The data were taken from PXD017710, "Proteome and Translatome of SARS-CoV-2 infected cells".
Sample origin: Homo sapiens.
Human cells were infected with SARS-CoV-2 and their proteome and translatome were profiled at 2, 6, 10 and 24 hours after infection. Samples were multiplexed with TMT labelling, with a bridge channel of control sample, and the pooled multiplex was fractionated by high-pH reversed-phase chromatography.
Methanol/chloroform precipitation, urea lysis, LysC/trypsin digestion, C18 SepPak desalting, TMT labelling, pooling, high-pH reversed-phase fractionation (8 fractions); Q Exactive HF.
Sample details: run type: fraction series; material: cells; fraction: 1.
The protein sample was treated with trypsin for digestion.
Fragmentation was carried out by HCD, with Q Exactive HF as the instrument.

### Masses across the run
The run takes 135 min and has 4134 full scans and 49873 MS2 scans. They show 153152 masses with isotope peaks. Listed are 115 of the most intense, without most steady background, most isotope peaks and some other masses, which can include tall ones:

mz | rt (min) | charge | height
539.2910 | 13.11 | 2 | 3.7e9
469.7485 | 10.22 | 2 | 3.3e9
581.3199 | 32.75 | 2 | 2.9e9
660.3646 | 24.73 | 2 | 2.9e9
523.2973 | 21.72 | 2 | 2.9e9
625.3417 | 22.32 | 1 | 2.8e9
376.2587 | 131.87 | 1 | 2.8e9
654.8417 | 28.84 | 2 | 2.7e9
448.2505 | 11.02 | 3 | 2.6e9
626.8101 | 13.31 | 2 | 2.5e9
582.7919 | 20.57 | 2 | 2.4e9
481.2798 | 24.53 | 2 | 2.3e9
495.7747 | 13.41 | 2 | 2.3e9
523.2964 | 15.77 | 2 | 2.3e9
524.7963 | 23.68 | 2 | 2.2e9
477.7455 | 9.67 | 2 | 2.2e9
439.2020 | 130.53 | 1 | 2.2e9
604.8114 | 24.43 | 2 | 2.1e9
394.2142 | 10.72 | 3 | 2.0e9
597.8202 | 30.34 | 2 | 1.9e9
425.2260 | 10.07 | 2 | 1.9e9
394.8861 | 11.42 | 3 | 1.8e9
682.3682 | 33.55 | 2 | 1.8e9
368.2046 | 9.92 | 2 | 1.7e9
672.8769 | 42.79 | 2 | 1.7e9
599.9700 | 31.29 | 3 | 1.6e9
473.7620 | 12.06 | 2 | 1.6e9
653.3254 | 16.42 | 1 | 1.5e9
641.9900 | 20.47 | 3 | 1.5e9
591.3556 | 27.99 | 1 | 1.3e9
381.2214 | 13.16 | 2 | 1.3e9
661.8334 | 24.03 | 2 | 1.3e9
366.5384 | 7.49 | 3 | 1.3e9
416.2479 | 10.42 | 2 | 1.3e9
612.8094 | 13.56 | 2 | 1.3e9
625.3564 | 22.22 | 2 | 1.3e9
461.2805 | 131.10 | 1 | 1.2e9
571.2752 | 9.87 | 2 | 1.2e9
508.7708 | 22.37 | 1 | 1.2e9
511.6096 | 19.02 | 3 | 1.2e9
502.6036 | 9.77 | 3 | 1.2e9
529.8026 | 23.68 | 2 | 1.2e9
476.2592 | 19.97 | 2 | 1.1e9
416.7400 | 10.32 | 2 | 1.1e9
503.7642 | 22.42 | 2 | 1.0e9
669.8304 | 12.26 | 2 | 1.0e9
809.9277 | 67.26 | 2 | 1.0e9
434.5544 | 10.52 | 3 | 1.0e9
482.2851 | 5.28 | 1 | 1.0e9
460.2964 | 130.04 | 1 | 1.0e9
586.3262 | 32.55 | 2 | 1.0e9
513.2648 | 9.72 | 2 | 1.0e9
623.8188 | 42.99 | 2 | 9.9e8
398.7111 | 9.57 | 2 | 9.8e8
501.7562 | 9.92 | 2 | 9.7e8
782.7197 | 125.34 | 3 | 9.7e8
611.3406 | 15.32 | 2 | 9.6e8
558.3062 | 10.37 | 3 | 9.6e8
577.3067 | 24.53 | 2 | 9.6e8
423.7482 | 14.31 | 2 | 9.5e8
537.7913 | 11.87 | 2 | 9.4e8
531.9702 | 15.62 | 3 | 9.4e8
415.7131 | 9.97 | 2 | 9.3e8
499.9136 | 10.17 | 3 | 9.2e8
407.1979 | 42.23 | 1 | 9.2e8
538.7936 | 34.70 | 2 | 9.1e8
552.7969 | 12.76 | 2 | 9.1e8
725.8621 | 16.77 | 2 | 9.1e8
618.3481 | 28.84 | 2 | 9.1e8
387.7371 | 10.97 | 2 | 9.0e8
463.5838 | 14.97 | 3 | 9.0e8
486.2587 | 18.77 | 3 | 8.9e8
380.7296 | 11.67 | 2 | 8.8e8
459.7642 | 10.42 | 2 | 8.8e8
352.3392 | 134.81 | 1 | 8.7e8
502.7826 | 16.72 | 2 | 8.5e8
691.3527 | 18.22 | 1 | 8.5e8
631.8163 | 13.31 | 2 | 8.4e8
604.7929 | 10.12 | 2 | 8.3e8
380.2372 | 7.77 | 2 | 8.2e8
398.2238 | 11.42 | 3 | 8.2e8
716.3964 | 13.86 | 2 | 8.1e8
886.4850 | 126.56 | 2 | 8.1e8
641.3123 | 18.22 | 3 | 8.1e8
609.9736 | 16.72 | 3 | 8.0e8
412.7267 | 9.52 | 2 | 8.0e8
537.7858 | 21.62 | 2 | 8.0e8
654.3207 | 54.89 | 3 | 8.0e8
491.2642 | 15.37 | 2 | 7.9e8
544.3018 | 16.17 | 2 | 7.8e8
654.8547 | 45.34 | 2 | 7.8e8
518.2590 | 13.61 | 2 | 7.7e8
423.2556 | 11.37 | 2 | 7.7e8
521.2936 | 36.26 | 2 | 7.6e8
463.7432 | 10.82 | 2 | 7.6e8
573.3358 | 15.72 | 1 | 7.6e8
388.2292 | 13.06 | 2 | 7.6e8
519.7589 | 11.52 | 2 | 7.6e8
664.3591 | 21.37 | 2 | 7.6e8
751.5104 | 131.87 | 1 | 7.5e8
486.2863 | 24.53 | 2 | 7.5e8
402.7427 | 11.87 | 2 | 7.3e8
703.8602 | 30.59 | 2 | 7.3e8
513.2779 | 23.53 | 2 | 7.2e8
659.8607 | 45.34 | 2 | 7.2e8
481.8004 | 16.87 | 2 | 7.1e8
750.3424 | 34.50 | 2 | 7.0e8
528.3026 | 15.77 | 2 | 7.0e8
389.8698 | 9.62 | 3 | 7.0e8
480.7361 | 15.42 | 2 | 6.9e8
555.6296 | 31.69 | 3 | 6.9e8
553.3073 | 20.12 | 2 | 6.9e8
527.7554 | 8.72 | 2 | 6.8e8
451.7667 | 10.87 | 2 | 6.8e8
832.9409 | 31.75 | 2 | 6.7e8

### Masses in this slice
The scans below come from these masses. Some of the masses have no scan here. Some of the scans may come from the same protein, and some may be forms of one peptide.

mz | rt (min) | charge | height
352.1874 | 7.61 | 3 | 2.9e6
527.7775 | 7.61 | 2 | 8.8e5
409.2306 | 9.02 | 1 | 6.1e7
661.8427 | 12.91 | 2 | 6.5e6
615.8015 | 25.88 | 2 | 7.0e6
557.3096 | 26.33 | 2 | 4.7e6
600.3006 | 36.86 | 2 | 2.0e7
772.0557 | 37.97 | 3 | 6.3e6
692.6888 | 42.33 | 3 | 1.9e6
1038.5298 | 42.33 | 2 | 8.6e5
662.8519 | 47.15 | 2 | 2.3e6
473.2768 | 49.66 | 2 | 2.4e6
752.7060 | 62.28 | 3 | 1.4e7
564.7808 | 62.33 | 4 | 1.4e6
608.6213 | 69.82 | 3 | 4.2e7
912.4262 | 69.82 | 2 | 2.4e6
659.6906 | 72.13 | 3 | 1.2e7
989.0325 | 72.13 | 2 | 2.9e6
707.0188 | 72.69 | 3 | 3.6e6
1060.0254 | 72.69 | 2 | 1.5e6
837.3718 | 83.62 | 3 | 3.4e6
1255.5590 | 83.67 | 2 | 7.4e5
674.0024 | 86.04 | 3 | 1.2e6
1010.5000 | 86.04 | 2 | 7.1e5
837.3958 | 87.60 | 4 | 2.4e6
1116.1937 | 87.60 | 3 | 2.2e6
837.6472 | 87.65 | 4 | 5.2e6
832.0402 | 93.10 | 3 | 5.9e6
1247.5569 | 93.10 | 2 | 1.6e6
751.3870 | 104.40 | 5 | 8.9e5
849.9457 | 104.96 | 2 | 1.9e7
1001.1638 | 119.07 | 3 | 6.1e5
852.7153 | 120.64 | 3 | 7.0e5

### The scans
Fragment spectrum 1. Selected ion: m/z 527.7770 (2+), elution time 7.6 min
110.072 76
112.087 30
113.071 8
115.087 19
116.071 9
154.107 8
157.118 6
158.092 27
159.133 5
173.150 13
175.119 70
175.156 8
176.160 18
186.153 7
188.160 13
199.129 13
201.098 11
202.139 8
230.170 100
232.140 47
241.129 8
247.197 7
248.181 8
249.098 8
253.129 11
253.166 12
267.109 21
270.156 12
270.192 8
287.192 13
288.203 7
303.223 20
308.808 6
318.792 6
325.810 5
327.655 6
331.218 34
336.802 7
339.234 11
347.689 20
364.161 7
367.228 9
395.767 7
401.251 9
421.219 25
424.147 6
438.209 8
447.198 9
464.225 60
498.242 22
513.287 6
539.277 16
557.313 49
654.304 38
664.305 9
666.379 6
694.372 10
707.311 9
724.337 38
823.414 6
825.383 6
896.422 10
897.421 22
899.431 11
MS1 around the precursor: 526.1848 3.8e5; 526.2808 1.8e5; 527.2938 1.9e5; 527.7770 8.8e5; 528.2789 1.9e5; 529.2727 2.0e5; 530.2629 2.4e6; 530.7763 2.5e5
Shortlist:
1) [TMT6plex]-TPEHEGR, probability 95%
Labelled peaks:
230.170  whole tag
110.072  immonium H
175.119  y1
557.313  b3
232.140  y2
724.337  y6
331.218  b1
112.087  immonium R-17
158.092  y1-17
498.242  y4
347.689  b4^2+
303.223  a1
694.372  b4
707.311  y6-17
364.161  int(PEH)
666.379  a4
823.414  b5

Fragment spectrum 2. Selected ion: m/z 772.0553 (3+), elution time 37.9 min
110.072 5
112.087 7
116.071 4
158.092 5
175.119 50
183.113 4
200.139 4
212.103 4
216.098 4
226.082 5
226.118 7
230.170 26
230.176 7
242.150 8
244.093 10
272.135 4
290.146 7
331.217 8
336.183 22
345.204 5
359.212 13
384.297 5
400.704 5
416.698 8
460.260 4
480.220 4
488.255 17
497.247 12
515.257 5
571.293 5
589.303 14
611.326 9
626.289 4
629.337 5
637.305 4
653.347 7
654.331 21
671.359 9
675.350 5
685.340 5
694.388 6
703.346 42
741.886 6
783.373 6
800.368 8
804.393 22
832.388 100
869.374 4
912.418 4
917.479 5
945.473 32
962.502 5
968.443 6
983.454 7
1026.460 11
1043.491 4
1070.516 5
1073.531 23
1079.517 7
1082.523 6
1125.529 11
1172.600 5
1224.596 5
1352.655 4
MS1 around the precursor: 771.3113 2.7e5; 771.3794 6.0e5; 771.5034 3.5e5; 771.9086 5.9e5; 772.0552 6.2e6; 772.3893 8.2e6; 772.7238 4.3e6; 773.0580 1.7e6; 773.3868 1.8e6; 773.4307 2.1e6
Shortlist:
1) [TMT6plex]-EETNEIQVVNEEPQRDR, probability 99%
Labelled peaks:
832.388  b5
175.119  y1
703.346  b4
945.473  b6
230.170  whole tag
1073.531  b7
804.393  a5
336.183  y5^2+
654.331  y5-17
488.255  b2
589.303  b3
359.212  b1
497.247  int(PQRD)
1026.460  y8-17
1125.529  y9-17
244.093  int(NE)
671.359  y5
331.217  a1
242.150  int(IQ)
290.146  y2
653.347  y5-18
226.118  int(PQ)
112.087  immonium R-17
783.373  y6-17
741.886  y12^2+
1172.600  b8
1224.596  y10-17
685.340  y11^2+
571.293  b3-18
400.704  y6^2+
917.479  a6
1070.516  b16^2+
675.350  a4
226.082  int(NE-18)
158.092  y1-17
912.418  y7-17
1352.655  y11-17
460.260  a2
272.135  y2-18
1043.491  y8
216.098  int(TN)

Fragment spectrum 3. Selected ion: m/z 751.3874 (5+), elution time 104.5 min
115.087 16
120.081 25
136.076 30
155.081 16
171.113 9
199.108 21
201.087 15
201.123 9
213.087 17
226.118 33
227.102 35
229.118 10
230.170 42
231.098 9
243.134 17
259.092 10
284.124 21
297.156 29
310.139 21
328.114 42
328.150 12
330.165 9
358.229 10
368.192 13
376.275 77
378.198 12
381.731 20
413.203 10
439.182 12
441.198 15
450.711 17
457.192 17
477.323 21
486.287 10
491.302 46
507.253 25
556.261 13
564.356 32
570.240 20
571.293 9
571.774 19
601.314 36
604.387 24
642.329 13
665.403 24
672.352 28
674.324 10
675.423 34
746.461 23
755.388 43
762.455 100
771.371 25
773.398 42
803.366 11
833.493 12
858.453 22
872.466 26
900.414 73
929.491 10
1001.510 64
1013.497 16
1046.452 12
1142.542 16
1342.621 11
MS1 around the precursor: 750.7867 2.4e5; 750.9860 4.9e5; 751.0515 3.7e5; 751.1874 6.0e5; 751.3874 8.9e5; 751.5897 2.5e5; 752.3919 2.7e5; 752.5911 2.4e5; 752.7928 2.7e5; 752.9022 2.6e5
Shortlist:
1) [TMT6plex]-QQDATVEPETEVVGPELPDDLEPQAAPTSTK[TMT6plex] as its M+3 isotope, probability 85%
Labelled peaks:
762.455  y5
376.275  y1
1001.510  b7
755.388  b5-18
773.398  b5
230.170  whole tag
328.114  int(PDD)
601.314  b3
564.356  y3
297.156  int(PQA)
672.352  b4
872.466  b6
665.403  y4
477.323  y2
310.139  int(PET-18)
284.124  int(GPE)
381.731  y5^2+
570.240  int(PDDLE)
457.192  int(EPET)
441.198  int(LPDD)
556.261  int(PETEV)
368.192  int(PQAA)
833.493  y6
328.150  int(PET)
486.287  b2
358.229  b1
330.165  int(TVE)

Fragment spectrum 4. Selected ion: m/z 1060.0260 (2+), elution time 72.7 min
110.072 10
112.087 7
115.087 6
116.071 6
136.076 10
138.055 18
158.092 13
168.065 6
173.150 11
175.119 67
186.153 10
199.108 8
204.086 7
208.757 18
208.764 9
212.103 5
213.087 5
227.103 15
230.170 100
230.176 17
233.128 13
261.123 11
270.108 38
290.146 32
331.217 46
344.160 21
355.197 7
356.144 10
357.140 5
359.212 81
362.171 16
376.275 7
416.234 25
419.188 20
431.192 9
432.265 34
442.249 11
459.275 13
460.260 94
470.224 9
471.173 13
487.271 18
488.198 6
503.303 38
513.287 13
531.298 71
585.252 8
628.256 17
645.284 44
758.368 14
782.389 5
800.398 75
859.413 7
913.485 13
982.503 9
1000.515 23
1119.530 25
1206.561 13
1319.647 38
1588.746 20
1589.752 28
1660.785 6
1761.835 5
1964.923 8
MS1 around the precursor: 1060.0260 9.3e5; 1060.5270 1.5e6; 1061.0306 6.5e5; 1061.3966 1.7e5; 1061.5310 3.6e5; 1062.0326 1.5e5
Shortlist:
1) [TMT6plex]-ETAPGDISPYTIPEEDR, probability 99%
Labelled peaks:
230.170  whole tag
460.260  b2
359.212  b1
800.398  b6
531.298  b3
175.119  y1
331.217  a1
645.284  y5
503.303  a3
270.108  int(PGD)
1319.647  y11
432.265  a2
290.146  y2
1589.752  y14 13C
1119.530  y9
1000.515  b8
344.160  int(PYT-18)
1588.746  y14
419.188  y3
628.256  y5-17
362.171  int(PYT)
227.103  int(PE)
758.368  y6
471.173  int(PEED)
158.092  y1-17
233.128  int(PY-28)
513.287  b3-18
1206.561  y10
913.485  b7
442.249  b2-18
261.123  int(PY)
356.144  int(PEE)
136.076  immonium Y
470.224  int(PGDIS)
982.503  b8-18
199.108  int(PE-28)
112.087  immonium R-17
859.413  y7
782.389  b6-18

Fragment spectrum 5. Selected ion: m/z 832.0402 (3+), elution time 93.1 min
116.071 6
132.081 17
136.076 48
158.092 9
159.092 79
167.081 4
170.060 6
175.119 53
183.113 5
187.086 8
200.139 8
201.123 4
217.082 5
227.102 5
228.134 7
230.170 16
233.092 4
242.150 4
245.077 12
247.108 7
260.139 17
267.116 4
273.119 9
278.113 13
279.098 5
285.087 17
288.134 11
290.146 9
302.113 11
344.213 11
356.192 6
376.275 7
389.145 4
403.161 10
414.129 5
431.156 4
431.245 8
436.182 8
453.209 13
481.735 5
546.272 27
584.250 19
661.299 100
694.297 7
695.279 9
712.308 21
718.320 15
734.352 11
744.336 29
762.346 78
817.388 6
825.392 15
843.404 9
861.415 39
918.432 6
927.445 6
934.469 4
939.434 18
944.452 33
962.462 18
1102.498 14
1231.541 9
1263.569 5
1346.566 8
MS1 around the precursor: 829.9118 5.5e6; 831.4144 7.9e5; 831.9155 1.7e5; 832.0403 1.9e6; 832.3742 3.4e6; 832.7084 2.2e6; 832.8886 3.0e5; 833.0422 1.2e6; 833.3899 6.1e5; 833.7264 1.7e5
Shortlist:
1) [TMT6plex]-NSDDTVTWDEYNIQMYDR, probability 99%
Labelled peaks:
661.299  b4
159.092  immonium W
762.346  b5
175.119  y1
136.076  immonium Y
861.415  b6
944.452  b7-18
744.336  b5-18
546.272  b3
712.308  y5
584.250  y4
962.462  b7
939.434  y7
260.139  int(TW-28)
230.170  whole tag
825.392  y6
1102.498  y8
453.209  y3
278.113  int(YN)
245.077  int(DE)
302.113  int(WD)
288.134  int(TW)
344.213  b1
734.352  a5
403.161  int(TWD)
1231.541  y9
158.092  y1-17
273.119  y2-17
843.404  b6-18
290.146  y2
695.279  y5-17
431.245  b2
1346.566  y10
200.139  int(NI-28)
436.182  y3-17
228.134  int(NI)
694.297  y5-18
356.192  int(NIQ)
217.082  int(DT)
1263.569  b9
279.098  int(YD)
183.113  int(TV-18)
201.123  int(TV)
431.156  int(WDE)
242.150  int(IQ)
934.469  a7

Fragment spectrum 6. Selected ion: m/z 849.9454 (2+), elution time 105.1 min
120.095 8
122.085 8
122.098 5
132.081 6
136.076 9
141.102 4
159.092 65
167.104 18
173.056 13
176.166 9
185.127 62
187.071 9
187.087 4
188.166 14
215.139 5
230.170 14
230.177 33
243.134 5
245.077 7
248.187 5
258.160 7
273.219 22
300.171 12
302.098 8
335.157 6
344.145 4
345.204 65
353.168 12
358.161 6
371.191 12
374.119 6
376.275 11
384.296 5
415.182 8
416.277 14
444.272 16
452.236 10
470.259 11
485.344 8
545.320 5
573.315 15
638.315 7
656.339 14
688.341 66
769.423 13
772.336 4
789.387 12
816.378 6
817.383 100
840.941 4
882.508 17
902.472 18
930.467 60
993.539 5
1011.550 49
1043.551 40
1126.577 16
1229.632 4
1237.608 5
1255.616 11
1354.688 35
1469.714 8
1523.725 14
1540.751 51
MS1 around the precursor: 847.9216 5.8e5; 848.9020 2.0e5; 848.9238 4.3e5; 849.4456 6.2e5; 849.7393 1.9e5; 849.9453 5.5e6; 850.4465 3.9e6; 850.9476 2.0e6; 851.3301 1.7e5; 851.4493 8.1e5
Shortlist: no peptide assigned

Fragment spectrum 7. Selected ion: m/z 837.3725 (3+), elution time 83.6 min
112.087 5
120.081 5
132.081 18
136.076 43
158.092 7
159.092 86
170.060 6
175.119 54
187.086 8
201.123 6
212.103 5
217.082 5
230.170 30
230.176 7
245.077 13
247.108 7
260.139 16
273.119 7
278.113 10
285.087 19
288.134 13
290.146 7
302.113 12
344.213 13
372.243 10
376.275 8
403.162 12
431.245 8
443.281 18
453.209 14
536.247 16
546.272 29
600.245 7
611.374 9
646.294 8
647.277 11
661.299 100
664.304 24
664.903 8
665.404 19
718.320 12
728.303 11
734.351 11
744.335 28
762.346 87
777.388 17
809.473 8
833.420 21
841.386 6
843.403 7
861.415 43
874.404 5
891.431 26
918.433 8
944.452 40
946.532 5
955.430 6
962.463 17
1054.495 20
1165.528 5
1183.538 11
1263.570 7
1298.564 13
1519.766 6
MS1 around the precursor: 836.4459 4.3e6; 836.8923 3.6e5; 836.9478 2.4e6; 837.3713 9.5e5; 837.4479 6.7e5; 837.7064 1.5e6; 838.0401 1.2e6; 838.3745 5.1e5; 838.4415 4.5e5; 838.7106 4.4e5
Compared with scan 5, the neutral mass is about 16.00 Da heavier. Shared peaks include that scan's b4, b5, b6, b7, b9, y1, y2 and y3. Shifted by that mass: that scan's y4 to 600.245, y5 to 728.303, y6 to 841.386, y7 to 955.430.
Shortlist:
1) [TMT6plex]-NSDDTVTWDEYNIQM[Oxidation]YDR, probability 99%
Labelled peaks:
661.299  b4
762.346  b5
159.092  immonium W
175.119  y1
861.415  b6
136.076  immonium Y
944.452  b7-18
230.170  whole tag
546.272  b3
744.335  b5-18
891.431  y7-64
664.304  y5-64
833.420  a6
1054.495  y8-64
962.463  b7
777.388  y6-64
536.247  y4-64
260.139  int(TW-28)
453.209  y3
245.077  int(DE)
344.213  b1
1298.564  y10-64
288.134  int(TW)
403.162  int(TWD)
302.113  int(WD)
1183.538  y9-64
734.351  a5
728.303  y5
278.113  int(YN)
431.245  b2
158.092  y1-17
600.245  y4
290.146  y2
273.119  y2-17
843.403  b6-18
1263.570  b9
955.430  y7
201.123  int(TV)
841.386  y6
112.087  immonium R-17
217.082  int(DT)

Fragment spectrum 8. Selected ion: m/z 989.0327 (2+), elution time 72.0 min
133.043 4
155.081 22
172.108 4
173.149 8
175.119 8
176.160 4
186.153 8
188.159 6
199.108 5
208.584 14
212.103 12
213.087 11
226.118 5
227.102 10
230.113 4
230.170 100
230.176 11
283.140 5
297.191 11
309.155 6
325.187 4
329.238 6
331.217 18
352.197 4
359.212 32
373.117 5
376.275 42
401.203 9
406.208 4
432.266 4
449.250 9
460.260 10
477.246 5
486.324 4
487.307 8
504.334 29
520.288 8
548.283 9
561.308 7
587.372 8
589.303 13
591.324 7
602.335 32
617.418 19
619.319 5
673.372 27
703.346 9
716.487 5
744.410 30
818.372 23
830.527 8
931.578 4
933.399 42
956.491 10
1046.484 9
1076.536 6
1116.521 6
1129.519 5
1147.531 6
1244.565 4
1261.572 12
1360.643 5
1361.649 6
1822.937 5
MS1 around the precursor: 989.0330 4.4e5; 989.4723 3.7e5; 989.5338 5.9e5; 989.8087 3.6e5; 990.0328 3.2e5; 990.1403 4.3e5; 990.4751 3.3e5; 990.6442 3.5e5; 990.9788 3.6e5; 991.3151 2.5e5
Shortlist:
1) [TMT6plex]-ETENDDLTNVIQK[TMT6plex], probability 99%
Labelled peaks:
230.170  whole tag
376.275  y1
933.399  b6
359.212  b1
504.334  y2
818.372  b5
617.418  y3
331.217  a1
589.303  b3
1261.572  b9
460.260  b2
703.346  b4
1046.484  b7
487.307  y2-17
830.527  y5
561.308  a3
1361.649  b10 13C
1147.531  b8
1129.519  b8-18
1360.643  b10
716.487  y4
432.266  a2
486.324  y2-18
931.578  y6

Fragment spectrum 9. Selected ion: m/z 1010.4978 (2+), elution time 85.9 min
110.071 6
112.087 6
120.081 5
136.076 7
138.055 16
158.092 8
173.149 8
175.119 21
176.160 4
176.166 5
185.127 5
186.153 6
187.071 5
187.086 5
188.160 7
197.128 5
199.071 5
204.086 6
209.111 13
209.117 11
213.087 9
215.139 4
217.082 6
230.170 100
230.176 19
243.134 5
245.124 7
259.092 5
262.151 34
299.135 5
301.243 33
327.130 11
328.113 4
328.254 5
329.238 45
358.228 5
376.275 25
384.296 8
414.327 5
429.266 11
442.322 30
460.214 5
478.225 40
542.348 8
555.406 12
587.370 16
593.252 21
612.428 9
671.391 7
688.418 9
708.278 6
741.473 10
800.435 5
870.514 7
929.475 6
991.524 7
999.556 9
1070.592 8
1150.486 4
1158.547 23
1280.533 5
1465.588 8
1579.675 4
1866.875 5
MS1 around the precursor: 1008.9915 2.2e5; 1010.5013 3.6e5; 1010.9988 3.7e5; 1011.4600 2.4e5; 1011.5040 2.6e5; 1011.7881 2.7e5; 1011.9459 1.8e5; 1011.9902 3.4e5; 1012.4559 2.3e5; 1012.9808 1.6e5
Shortlist:
1) [TMT6plex]-VLLGEEEALEDDSESR, probability 99%
Labelled peaks:
230.170  whole tag
329.238  b1
478.225  y4
262.151  y2
301.243  a1
442.322  b2
175.119  y1
593.252  y5
555.406  b3
741.473  b5
999.556  b7
612.428  b4
1465.588  y13
158.092  y1-17
1070.592  b8
870.514  b6
245.124  y2-17
112.087  immonium R-17
217.082  int(SE)
708.278  y6
414.327  a2
187.071  int(GE)
185.127  int(AL)
199.071  int(SE-18)
243.134  int(LE)
259.092  int(EE)
460.214  y4-18
1150.486  y10
215.139  int(LE-28)

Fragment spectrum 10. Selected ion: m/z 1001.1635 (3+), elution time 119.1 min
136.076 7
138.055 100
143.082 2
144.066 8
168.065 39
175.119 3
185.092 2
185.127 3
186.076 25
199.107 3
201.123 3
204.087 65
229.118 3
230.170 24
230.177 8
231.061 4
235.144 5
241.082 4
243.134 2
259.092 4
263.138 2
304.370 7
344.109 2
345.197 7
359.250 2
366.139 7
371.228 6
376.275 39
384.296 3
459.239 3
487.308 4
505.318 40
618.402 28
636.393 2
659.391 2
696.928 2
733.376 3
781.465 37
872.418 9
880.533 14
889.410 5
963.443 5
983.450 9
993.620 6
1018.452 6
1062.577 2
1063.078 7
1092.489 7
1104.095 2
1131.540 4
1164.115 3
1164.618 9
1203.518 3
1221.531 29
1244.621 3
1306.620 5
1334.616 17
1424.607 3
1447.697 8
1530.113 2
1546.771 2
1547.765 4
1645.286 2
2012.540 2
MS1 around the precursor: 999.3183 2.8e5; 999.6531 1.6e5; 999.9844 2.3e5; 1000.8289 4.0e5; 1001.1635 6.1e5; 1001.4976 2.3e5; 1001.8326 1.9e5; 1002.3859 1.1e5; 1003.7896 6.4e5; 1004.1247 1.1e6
Shortlist:
1) [TMT6plex]-DNATEEEILVYLEK[TMT6plex], glycosylated (about 876 Da of glycan, composition uncertain), taking the precursor as the M+1 isotope peak, probability 90%
Labelled peaks:
138.055  ox HexNAc fragment
204.087  ox HexNAc
505.318  y2
376.275  y1
168.065  ox HexNAc-2H2O
781.465  y4
618.402  y3
186.076  ox HexNAc-H2O
230.170  whole tag
880.533  y5
144.066  ox HexNAc fragment
366.139  ox HexHexNAc
136.076  immonium Y
345.197  b1
1018.452  b7
993.620  y6
235.144  int(VY-28)
889.410  b6
259.092  int(EE)
487.308  y2-18
1131.540  b8
241.082  int(EE-18)
459.239  b2
1164.115  Y1^2+
1244.621  b9
1062.577  Y0^2+
243.134  int(EI)
359.250  y1-17
263.138  int(VY)

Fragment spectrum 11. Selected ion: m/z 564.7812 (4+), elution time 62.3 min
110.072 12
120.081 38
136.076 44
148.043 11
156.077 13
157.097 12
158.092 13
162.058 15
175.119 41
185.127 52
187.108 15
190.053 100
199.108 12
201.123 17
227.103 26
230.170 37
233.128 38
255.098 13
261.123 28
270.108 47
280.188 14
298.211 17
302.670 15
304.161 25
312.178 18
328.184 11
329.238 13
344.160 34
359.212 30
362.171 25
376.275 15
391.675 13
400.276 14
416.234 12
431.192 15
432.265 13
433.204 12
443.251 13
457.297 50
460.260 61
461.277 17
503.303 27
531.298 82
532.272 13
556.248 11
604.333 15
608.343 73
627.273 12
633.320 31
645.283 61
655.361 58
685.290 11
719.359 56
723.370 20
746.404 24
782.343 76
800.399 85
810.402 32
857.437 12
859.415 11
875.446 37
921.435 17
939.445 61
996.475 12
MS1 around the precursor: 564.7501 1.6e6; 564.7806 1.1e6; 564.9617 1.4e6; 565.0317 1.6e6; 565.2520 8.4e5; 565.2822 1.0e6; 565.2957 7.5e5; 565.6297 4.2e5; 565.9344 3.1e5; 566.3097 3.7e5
Relative to scan 4, this peptide measures about 137.06 Da heavier. Shared peaks include scan 4's b1, b2, b3 and b6. Moved by the same mass: that scan's y1 to 312.178 (y2 here), y3 to 556.248 (y4 here), y5 to 782.343 (y6 here), y7 to 996.475 (y8 here).
Shortlist:
1) [TMT6plex]-ETAPGDISPYTIPEEDRH, probability 99%
Labelled peaks:
800.399  b6
531.298  b3
782.343  y6
460.260  b2
270.108  int(PGD)
136.076  immonium Y
230.170  whole tag
344.160  int(PYT-18)
359.212  b1
503.303  a3
362.171  int(PYT)
312.178  y2
432.265  a2
156.077  y1
391.675  y6^2+
110.072  immonium H
996.475  y8
627.273  int(PEEDR)
556.248  y4
685.290  y5

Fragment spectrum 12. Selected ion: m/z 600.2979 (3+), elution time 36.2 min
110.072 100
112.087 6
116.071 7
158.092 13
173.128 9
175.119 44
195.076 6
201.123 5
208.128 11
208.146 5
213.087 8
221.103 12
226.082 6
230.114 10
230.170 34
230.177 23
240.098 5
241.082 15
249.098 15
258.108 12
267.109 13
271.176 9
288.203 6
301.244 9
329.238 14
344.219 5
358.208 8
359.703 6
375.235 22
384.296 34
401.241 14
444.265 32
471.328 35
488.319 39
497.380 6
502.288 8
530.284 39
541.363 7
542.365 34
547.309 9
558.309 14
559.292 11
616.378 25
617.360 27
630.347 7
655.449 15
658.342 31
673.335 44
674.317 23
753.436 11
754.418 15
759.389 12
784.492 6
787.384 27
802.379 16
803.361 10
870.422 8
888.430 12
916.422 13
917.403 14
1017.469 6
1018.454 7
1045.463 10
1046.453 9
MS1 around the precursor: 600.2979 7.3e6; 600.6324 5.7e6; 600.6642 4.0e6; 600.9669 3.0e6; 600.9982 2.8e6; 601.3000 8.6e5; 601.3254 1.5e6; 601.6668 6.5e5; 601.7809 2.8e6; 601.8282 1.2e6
Shortlist:
1) [TMT6plex]-VDNDENEHQ[Deamidated]LSLR, probability 65%
2) [TMT6plex]-VDNDEN[Deamidated]EHQLSLR, probability 25%
Labelled peaks (top candidate):
110.072  immonium H
175.119  y1
673.335  b4
488.319  y4
230.170  whole tag
444.265  b2
617.360  y5
375.235  y3
802.379  b5
249.098  int(EH-18)
754.418  y6
329.238  b1
558.309  b3
158.092  y1-17
916.422  b6
267.109  int(EH)
888.430  a6
1045.463  b7
173.128  int(LS-28)
271.176  y2-17
301.244  a1
358.208  y3-17
1017.469  a7
288.203  y2
112.087  immonium R-17
201.123  int(LS)

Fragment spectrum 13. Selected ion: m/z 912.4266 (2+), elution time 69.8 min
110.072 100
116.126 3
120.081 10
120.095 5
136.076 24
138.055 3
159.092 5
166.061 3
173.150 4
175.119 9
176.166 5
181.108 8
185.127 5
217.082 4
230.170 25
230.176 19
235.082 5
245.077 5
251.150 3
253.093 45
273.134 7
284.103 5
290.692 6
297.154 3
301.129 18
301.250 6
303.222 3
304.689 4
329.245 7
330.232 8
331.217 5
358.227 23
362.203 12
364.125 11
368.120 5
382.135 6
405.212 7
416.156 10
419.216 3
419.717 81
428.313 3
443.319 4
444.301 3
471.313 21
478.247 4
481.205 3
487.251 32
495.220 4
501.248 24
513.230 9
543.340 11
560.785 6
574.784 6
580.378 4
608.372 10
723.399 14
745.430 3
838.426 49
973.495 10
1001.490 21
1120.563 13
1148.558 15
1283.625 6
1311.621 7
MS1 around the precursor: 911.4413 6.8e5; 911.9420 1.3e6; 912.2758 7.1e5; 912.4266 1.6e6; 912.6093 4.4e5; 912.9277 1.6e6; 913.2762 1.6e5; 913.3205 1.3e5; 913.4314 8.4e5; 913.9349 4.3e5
Shortlist:
1) [TMT6plex]-QLHDDYFYHDEL, probability 99%
Labelled peaks:
110.072  immonium H
838.426  b5
253.093  int(HD)
230.170  whole tag
501.248  b6^2+
136.076  immonium Y
358.227  b1
471.313  b2
1001.490  b6
301.129  int(YH)
1148.558  b7
723.399  b4
1120.563  a7
364.125  int(HDE-18)
608.372  b3
120.081  immonium F
973.495  a6
416.156  int(YHD)
513.230  y4
330.232  a1
1311.621  b8
273.134  int(YH-28)
1283.625  a8
382.135  int(HDE)
574.784  b7^2+
368.120  int(HDD)
245.077  int(DE)
580.378  a3
443.319  a2
217.082  int(DE-28)
495.220  y4-18
251.150  int(LH)
481.205  int(LHDD)

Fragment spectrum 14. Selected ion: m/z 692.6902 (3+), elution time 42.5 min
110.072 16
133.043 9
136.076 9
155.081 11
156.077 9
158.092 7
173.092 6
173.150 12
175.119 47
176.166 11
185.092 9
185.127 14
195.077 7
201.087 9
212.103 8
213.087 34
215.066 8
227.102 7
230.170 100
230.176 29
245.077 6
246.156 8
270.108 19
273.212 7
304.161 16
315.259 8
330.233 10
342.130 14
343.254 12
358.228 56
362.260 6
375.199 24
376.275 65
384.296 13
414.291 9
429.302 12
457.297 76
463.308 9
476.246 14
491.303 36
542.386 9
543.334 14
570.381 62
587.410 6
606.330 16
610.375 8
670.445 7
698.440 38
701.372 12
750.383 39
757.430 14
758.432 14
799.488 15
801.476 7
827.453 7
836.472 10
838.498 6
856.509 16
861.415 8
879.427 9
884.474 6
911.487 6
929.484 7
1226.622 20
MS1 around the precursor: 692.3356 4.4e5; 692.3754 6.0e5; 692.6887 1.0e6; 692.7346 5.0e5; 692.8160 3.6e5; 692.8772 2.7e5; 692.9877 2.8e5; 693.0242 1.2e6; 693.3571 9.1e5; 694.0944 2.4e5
Shortlist:
1) [TMT6plex]-QVIQTGPDEEGSDDK[TMT6plex], probability 99%
Labelled peaks:
230.170  whole tag
457.297  b2
376.275  y1
570.381  b3
358.228  b1
750.383  y5
698.440  b4
491.303  y2
213.087  int(PD)
270.108  int(GPD)
606.330  y3
856.509  b6
799.488  b5
342.130  int(PDE)
429.302  a2
155.081  int(GP)
330.233  a1
185.092  int(PD-28)
542.386  a3
879.427  y6
861.415  y6-18
246.156  y2^2+
670.445  a4
245.077  int(DE)
838.498  b6-18

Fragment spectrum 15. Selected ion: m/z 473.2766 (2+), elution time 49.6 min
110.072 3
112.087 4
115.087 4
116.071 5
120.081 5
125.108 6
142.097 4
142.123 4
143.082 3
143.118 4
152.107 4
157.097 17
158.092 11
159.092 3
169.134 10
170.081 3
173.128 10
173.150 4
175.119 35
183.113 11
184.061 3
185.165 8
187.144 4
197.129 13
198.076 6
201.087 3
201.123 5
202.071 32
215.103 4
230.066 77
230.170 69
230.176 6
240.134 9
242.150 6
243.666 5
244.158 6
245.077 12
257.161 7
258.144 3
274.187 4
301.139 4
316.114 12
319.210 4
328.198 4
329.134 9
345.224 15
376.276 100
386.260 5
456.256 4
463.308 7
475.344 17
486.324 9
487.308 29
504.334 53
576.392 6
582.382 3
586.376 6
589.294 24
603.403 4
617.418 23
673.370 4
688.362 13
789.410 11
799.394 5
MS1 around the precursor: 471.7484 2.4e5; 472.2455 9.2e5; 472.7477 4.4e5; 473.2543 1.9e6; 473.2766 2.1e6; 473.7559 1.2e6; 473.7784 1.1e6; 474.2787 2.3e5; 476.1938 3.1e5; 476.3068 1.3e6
Shortlist: none found

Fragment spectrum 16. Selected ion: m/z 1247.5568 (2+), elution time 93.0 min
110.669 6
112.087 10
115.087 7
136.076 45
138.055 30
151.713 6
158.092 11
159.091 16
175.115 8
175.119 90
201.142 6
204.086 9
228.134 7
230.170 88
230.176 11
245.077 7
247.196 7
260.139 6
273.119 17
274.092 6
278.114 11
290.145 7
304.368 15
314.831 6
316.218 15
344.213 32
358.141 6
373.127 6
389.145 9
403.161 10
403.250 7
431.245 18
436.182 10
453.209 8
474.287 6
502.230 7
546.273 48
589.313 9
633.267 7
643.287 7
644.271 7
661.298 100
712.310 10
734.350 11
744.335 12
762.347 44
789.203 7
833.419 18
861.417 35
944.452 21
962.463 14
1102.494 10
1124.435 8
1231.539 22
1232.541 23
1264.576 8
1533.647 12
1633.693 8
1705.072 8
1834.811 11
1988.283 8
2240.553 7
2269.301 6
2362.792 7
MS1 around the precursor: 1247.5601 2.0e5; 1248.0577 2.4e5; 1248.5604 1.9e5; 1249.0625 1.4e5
Same neutral mass as scan 5, at another charge and at about the same time. Shared peaks include scan 5's b6, b7, y1, y2, y3, y5, y8 and y9.
Shortlist:
1) [TMT6plex]-NSDDTVTWDEYNIQMYDR, probability 99%
Labelled peaks:
661.298  b4
175.119  y1
230.170  whole tag
546.273  b3
136.076  immonium Y
762.347  b5
861.417  b6
344.213  b1
1232.541  y9 13C
1231.539  y9
944.452  b7-18
833.419  a6
431.245  b2
273.119  y2-17
159.091  immonium W
316.218  a1
962.463  b7
744.335  b5-18
158.092  y1-17
278.114  int(YN)
734.350  a5
403.161  int(TWD)
712.310  y5
1102.494  y8
112.087  immonium R-17
436.182  y3-17
1633.693  y12
453.209  y3
644.271  b4-17
245.077  int(DE)
403.250  a2
502.230  int(VTWD)
228.134  int(NI)
290.145  y2
643.287  b4-18

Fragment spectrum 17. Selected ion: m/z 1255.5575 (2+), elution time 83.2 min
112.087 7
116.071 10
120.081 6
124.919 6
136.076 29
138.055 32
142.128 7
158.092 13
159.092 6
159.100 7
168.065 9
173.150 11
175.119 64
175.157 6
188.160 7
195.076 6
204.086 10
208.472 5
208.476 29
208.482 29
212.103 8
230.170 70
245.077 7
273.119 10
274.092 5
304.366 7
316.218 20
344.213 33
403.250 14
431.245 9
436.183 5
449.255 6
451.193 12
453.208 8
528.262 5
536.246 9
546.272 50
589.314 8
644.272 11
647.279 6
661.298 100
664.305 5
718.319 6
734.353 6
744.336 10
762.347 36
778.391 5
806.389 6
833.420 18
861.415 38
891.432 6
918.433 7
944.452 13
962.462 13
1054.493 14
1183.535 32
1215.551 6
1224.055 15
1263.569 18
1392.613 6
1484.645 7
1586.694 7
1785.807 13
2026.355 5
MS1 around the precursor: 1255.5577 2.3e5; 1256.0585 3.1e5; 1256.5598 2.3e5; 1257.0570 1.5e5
Same neutral mass as scan 7, at another charge and at about the same time. The peaks in common include scan 7's b3, b4, b5, b6, b7, b9, y1 and y3.
Shortlist:
1) [TMT6plex]-NSDDTVTWDEYNIQM[Oxidation]YDR, probability 99%
Labelled peaks:
661.298  b4
230.170  whole tag
175.119  y1
546.272  b3
861.415  b6
762.347  b5
344.213  b1
1183.535  y9-64
136.076  immonium Y
316.218  a1
833.420  a6
1263.569  b9
1054.493  y8-64
403.250  a2
944.452  b7-18
158.092  y1-17
962.462  b7
1785.807  y14-64
644.272  b4-17
744.336  b5-18
273.119  y2-17
431.245  b2
536.246  y4-64
453.208  y3
112.087  immonium R-17
1484.645  y11-64
245.077  int(DE)
891.432  y7-64
734.353  a5
159.092  immonium W
1392.613  b10
664.305  y5-64
436.183  y3-17
528.262  b3-18

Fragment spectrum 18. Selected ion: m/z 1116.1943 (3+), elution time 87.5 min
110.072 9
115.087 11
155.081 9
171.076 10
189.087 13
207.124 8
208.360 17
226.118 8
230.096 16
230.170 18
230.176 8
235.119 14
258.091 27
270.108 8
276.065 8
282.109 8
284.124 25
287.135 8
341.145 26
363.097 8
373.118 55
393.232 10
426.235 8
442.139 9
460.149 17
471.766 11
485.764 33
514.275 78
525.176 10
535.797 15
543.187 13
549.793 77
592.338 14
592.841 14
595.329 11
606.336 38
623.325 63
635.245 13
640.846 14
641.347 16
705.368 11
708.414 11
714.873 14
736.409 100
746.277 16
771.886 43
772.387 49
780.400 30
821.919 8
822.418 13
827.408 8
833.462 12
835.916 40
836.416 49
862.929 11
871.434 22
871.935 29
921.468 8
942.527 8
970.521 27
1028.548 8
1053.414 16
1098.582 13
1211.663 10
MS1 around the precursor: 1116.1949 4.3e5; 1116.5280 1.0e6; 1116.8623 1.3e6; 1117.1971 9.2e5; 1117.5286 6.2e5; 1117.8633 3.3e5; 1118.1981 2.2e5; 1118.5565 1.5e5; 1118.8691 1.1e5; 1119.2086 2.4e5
Shortlist:
1) [TMT6plex]-YTELPHGAISEDQAVGPADIPC[Carbamidomethyl]DSTGQTST, probability 90%
Labelled peaks:
736.409  b4
514.275  b7^2+
549.793  b8^2+
623.325  b3
373.118  int(PC[Carbamidomethyl]D)
836.416  b13^2+ 13C
772.387  b12^2+ 13C
771.886  b12^2+
835.916  b13^2+
606.336  b9^2+
485.764  b6^2+
871.935  b14^2+ 13C
970.521  b6
258.091  int(PC[Carbamidomethyl])
341.145  int(GPAD)
284.124  int(PAD)
871.434  b14^2+
230.170  whole tag
460.149  int(PC[Carbamidomethyl]DS)
230.096  int(PC[Carbamidomethyl]-28)
1053.414  y10
641.347  b10-18^2+ 13C
235.119  int(PH)
640.846  b10-18^2+
1098.582  b8
189.087  y2-18
833.462  b5
595.329  a3
862.929  b14-17^2+
708.414  a4
705.368  b11-18^2+
1211.663  b9
393.232  b1
155.081  int(GP)
110.072  immonium H
287.135  int(TGQ)
207.124  int(PH-28)
226.118  int(GPA)
827.408  b13-17^2+
363.097  int(C[Carbamidomethyl]DS)
942.527  a6
276.065  int(C[Carbamidomethyl]D)

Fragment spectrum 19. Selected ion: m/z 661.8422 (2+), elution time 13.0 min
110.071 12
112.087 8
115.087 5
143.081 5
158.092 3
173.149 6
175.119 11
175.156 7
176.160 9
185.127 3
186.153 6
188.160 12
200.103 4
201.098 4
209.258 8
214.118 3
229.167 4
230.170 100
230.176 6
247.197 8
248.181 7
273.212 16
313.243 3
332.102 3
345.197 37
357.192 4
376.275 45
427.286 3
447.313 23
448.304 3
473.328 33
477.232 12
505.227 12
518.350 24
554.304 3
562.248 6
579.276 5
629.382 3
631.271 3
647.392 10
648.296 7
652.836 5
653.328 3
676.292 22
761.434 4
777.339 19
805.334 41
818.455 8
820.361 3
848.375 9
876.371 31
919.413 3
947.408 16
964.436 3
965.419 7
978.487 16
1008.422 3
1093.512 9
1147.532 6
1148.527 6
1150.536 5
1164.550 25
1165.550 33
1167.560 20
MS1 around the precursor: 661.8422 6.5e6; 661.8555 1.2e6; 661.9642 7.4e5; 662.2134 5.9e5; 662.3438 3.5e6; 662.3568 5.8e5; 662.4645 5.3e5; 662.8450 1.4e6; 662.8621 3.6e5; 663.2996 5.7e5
Shortlist:
1) [TMT6plex]-DC[Carbamidomethyl]GNEAAK[TMT6plex], probability 99%
Labelled peaks:
230.170  whole tag
376.275  y1
805.334  b5
345.197  b1
876.371  b6
518.350  y3
447.313  y2
676.292  b4
777.339  a5
947.408  b7
978.487  y7
477.232  a2
505.227  b2
647.392  y4
848.375  a6
818.455  y6
648.296  a4
562.248  b3
115.087  int(AA-28)
143.081  int(AA)
652.836  precursor-18^2+
761.434  y5
653.328  precursor-17^2+
919.413  a7
629.382  y4-18
332.102  int(C[Carbamidomethyl]GN)

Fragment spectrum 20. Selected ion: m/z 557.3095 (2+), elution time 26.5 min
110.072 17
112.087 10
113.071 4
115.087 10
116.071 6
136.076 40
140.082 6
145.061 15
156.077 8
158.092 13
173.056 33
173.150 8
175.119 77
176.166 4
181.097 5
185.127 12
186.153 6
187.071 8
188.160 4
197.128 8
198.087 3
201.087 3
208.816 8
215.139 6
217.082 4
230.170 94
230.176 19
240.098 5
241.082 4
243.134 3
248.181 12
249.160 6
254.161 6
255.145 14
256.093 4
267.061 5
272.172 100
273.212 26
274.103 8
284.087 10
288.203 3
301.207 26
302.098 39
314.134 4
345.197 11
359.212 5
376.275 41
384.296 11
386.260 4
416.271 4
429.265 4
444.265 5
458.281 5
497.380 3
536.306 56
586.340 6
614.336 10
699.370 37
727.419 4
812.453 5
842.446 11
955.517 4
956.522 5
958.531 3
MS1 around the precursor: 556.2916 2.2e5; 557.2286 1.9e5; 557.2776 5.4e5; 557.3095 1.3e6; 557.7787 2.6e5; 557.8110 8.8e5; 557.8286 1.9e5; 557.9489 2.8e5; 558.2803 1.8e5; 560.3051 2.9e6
Shortlist:
1) [TMT6plex]-APSEIDPR, probability 95%
Labelled peaks:
272.172  y2
230.170  whole tag
175.119  y1
301.207  b1
273.212  a1
255.145  y2-17
158.092  y1-17
842.446  b6
112.087  immonium R-17
614.336  b4
586.340  a4
254.161  y2-18
314.134  int(PSE)
727.419  b5

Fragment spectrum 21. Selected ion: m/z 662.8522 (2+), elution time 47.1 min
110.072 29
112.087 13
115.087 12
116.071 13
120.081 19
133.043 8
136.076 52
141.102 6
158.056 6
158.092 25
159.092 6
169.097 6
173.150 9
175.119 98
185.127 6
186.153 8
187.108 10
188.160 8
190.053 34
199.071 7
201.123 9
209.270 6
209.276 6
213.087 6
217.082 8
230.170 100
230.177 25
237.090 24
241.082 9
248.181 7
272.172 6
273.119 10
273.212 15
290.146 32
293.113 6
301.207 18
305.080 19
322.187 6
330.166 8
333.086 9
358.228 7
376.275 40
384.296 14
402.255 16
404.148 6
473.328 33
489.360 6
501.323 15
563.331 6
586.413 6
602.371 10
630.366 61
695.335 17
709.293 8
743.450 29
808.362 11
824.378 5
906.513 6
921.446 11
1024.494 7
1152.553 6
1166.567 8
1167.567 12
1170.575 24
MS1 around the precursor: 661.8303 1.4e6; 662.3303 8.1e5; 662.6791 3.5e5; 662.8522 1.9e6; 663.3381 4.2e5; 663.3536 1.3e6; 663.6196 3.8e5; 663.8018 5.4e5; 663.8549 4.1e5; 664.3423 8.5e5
Shortlist:
1) [TMT6plex]-ATVELYEDR, probability 99%
Labelled peaks:
230.170  whole tag
175.119  y1
630.366  b4
136.076  immonium Y
473.328  a3
290.146  y2
743.450  b5
158.092  y1-17
301.207  b1
695.335  y5
402.255  b2
501.323  b3
273.212  a1
112.087  immonium R-17
602.371  a4
273.119  y2-17
201.123  int(TV)
330.166  int(TVE)
1024.494  y8
906.513  b6
293.113  int(YE)
824.378  y6

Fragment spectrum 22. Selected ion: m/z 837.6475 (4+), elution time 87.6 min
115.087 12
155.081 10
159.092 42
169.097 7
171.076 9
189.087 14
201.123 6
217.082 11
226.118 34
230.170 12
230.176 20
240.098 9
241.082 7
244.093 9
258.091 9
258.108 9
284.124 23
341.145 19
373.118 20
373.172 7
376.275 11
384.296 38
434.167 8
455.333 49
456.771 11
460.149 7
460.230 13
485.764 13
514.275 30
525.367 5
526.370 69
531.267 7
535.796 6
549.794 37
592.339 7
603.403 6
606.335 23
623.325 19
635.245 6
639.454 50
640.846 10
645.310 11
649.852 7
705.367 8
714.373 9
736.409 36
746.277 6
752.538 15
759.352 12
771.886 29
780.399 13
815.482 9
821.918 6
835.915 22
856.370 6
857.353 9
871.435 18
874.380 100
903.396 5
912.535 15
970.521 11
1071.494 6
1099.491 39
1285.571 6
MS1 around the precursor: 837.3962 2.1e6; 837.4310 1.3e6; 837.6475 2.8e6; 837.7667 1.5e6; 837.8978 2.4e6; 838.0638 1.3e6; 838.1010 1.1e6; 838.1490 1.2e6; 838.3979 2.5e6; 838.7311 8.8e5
Shortlist:
1) [TMT6plex]-YTELPHGAISEDQAVGPADIPC[Carbamidomethyl]DSTGQTST as its M+1 isotope, probability 90%
Labelled peaks:
549.794  b8^2+
736.409  b4
226.118  int(GPA)
514.275  b7^2+
771.886  b12^2+
606.335  b9^2+
284.124  int(PAD)
835.915  b13^2+
373.118  int(PC[Carbamidomethyl]D)
341.145  int(GPAD)
623.325  b3
871.435  b14^2+
189.087  y2-18
485.764  b6^2+
230.170  whole tag
970.521  b6
640.846  b10-18^2+
714.373  b11^2+
705.367  b11-18^2+
649.852  b10^2+
460.149  int(PC[Carbamidomethyl]DS)

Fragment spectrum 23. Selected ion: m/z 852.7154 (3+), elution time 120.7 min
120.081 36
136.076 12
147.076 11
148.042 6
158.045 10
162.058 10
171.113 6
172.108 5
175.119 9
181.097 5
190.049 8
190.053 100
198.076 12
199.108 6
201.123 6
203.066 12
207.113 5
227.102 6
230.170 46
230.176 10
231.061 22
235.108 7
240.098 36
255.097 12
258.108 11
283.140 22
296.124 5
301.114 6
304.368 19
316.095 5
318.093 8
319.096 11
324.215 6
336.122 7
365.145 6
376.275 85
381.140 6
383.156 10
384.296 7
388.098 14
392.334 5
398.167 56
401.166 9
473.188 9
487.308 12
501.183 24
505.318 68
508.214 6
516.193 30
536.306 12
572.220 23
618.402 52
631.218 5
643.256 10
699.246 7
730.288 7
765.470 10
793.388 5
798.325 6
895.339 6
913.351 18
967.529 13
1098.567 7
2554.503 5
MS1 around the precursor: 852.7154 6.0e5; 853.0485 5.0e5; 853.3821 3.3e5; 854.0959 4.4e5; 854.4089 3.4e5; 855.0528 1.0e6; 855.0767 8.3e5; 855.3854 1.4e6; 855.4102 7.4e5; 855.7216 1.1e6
Shortlist:
1) [Acetyl]-M[Oxidation]EQPGQDPTSDDVMDSFLEK[TMT6plex], probability 90%
Labelled peaks:
190.053  b1
376.275  y1
505.318  y2
398.167  int(PGQD)
618.402  y3
230.170  whole tag
120.081  immonium F
516.193  int(PTSDD)
283.140  int(QPG)
967.529  y6
487.308  y2-18
255.097  b2-64
319.096  b2
765.470  y4
383.156  b3-64
162.058  a1
401.166  int(DPTS)
318.093  int(SDD)
1098.567  y7
301.114  int(GQD)

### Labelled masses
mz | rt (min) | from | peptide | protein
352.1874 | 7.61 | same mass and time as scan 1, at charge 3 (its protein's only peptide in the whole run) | [TMT6plex]-TPEHEGR | WLS (rests on one peptide)
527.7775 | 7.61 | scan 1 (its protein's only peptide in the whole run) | [TMT6plex]-TPEHEGR | WLS (rests on one peptide)
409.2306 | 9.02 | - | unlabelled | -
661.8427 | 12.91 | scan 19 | [TMT6plex]-DC[Carbamidomethyl]GNEAAK[TMT6plex] | MTARC2
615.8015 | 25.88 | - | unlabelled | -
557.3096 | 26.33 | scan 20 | [TMT6plex]-APSEIDPR | TTC4
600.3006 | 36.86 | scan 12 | [TMT6plex]-VDNDENEHQ[Deamidated]LSLR (site uncertain) | NPM1
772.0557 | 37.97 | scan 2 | [TMT6plex]-EETNEIQVVNEEPQRDR | GOLM1
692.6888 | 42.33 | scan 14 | [TMT6plex]-QVIQTGPDEEGSDDK[TMT6plex] | IPO7
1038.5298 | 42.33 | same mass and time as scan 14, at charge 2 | [TMT6plex]-QVIQTGPDEEGSDDK[TMT6plex] | IPO7
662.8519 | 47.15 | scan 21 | [TMT6plex]-ATVELYEDR | PDK3
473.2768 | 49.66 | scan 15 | unlabelled | -
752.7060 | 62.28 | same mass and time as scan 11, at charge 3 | [TMT6plex]-ETAPGDISPYTIPEEDRH | IPO7
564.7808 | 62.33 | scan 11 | [TMT6plex]-ETAPGDISPYTIPEEDRH | IPO7
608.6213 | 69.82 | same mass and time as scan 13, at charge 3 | [TMT6plex]-QLHDDYFYHDEL | RCN2
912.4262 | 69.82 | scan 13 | [TMT6plex]-QLHDDYFYHDEL | RCN2
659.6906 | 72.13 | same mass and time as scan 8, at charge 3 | [TMT6plex]-ETENDDLTNVIQK[TMT6plex] | IPO7
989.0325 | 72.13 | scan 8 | [TMT6plex]-ETENDDLTNVIQK[TMT6plex] | IPO7
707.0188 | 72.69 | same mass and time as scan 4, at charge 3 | [TMT6plex]-ETAPGDISPYTIPEEDR | IPO7
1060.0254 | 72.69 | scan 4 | [TMT6plex]-ETAPGDISPYTIPEEDR | IPO7
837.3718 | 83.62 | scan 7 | [TMT6plex]-NSDDTVTWDEYNIQM[Oxidation]YDR | RCN2
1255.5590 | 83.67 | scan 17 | [TMT6plex]-NSDDTVTWDEYNIQM[Oxidation]YDR | RCN2
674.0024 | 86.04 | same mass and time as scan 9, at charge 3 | [TMT6plex]-VLLGEEEALEDDSESR | HTT
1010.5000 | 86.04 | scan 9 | [TMT6plex]-VLLGEEEALEDDSESR | HTT
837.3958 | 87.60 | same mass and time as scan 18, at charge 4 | [TMT6plex]-YTELPHGAISEDQAVGPADIPC[Carbamidomethyl]DSTGQTST | DCTPP1
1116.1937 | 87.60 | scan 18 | [TMT6plex]-YTELPHGAISEDQAVGPADIPC[Carbamidomethyl]DSTGQTST | DCTPP1
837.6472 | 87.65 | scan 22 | [TMT6plex]-YTELPHGAISEDQAVGPADIPC[Carbamidomethyl]DSTGQTST as its M+1 isotope | DCTPP1
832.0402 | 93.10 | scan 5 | [TMT6plex]-NSDDTVTWDEYNIQMYDR | RCN2
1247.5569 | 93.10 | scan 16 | [TMT6plex]-NSDDTVTWDEYNIQMYDR | RCN2
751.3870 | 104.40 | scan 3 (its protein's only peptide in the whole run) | [TMT6plex]-QQDATVEPETEVVGPELPDDLEPQAAPTSTK[TMT6plex] as its M+3 isotope | POLR1G (rests on one peptide)
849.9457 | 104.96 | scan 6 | unlabelled | -
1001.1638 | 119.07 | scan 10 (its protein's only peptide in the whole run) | [TMT6plex]-DNATEEEILVYLEK[TMT6plex] plus an N-glycan near 876 Da; its composition is open, taking the precursor as the M+1 isotope peak | PSAP (rests on one peptide)
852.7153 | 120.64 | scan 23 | [Acetyl]-M[Oxidation]EQPGQDPTSDDVMDSFLEK[TMT6plex] | TTC4

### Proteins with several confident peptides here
- Scans 4, 8, 11 and 14: 4 peptides of Importin-7 (IPO7, O95373). These scans cover residues 72-89, 552-564 and 590-604 of its 1038 residues.
- Scans 5, 7, 13, 16 and 17: 2 peptides of Reticulocalbin-2 (RCN2, Q14257). These scans cover residues 112-129 and 306-317 of its 317 residues.
- Scans 20 and 23: 2 peptides of Tetratricopeptide repeat protein 4 (TTC4, O95801). These scans cover residues 1-20 and 49-56 of its 387 residues.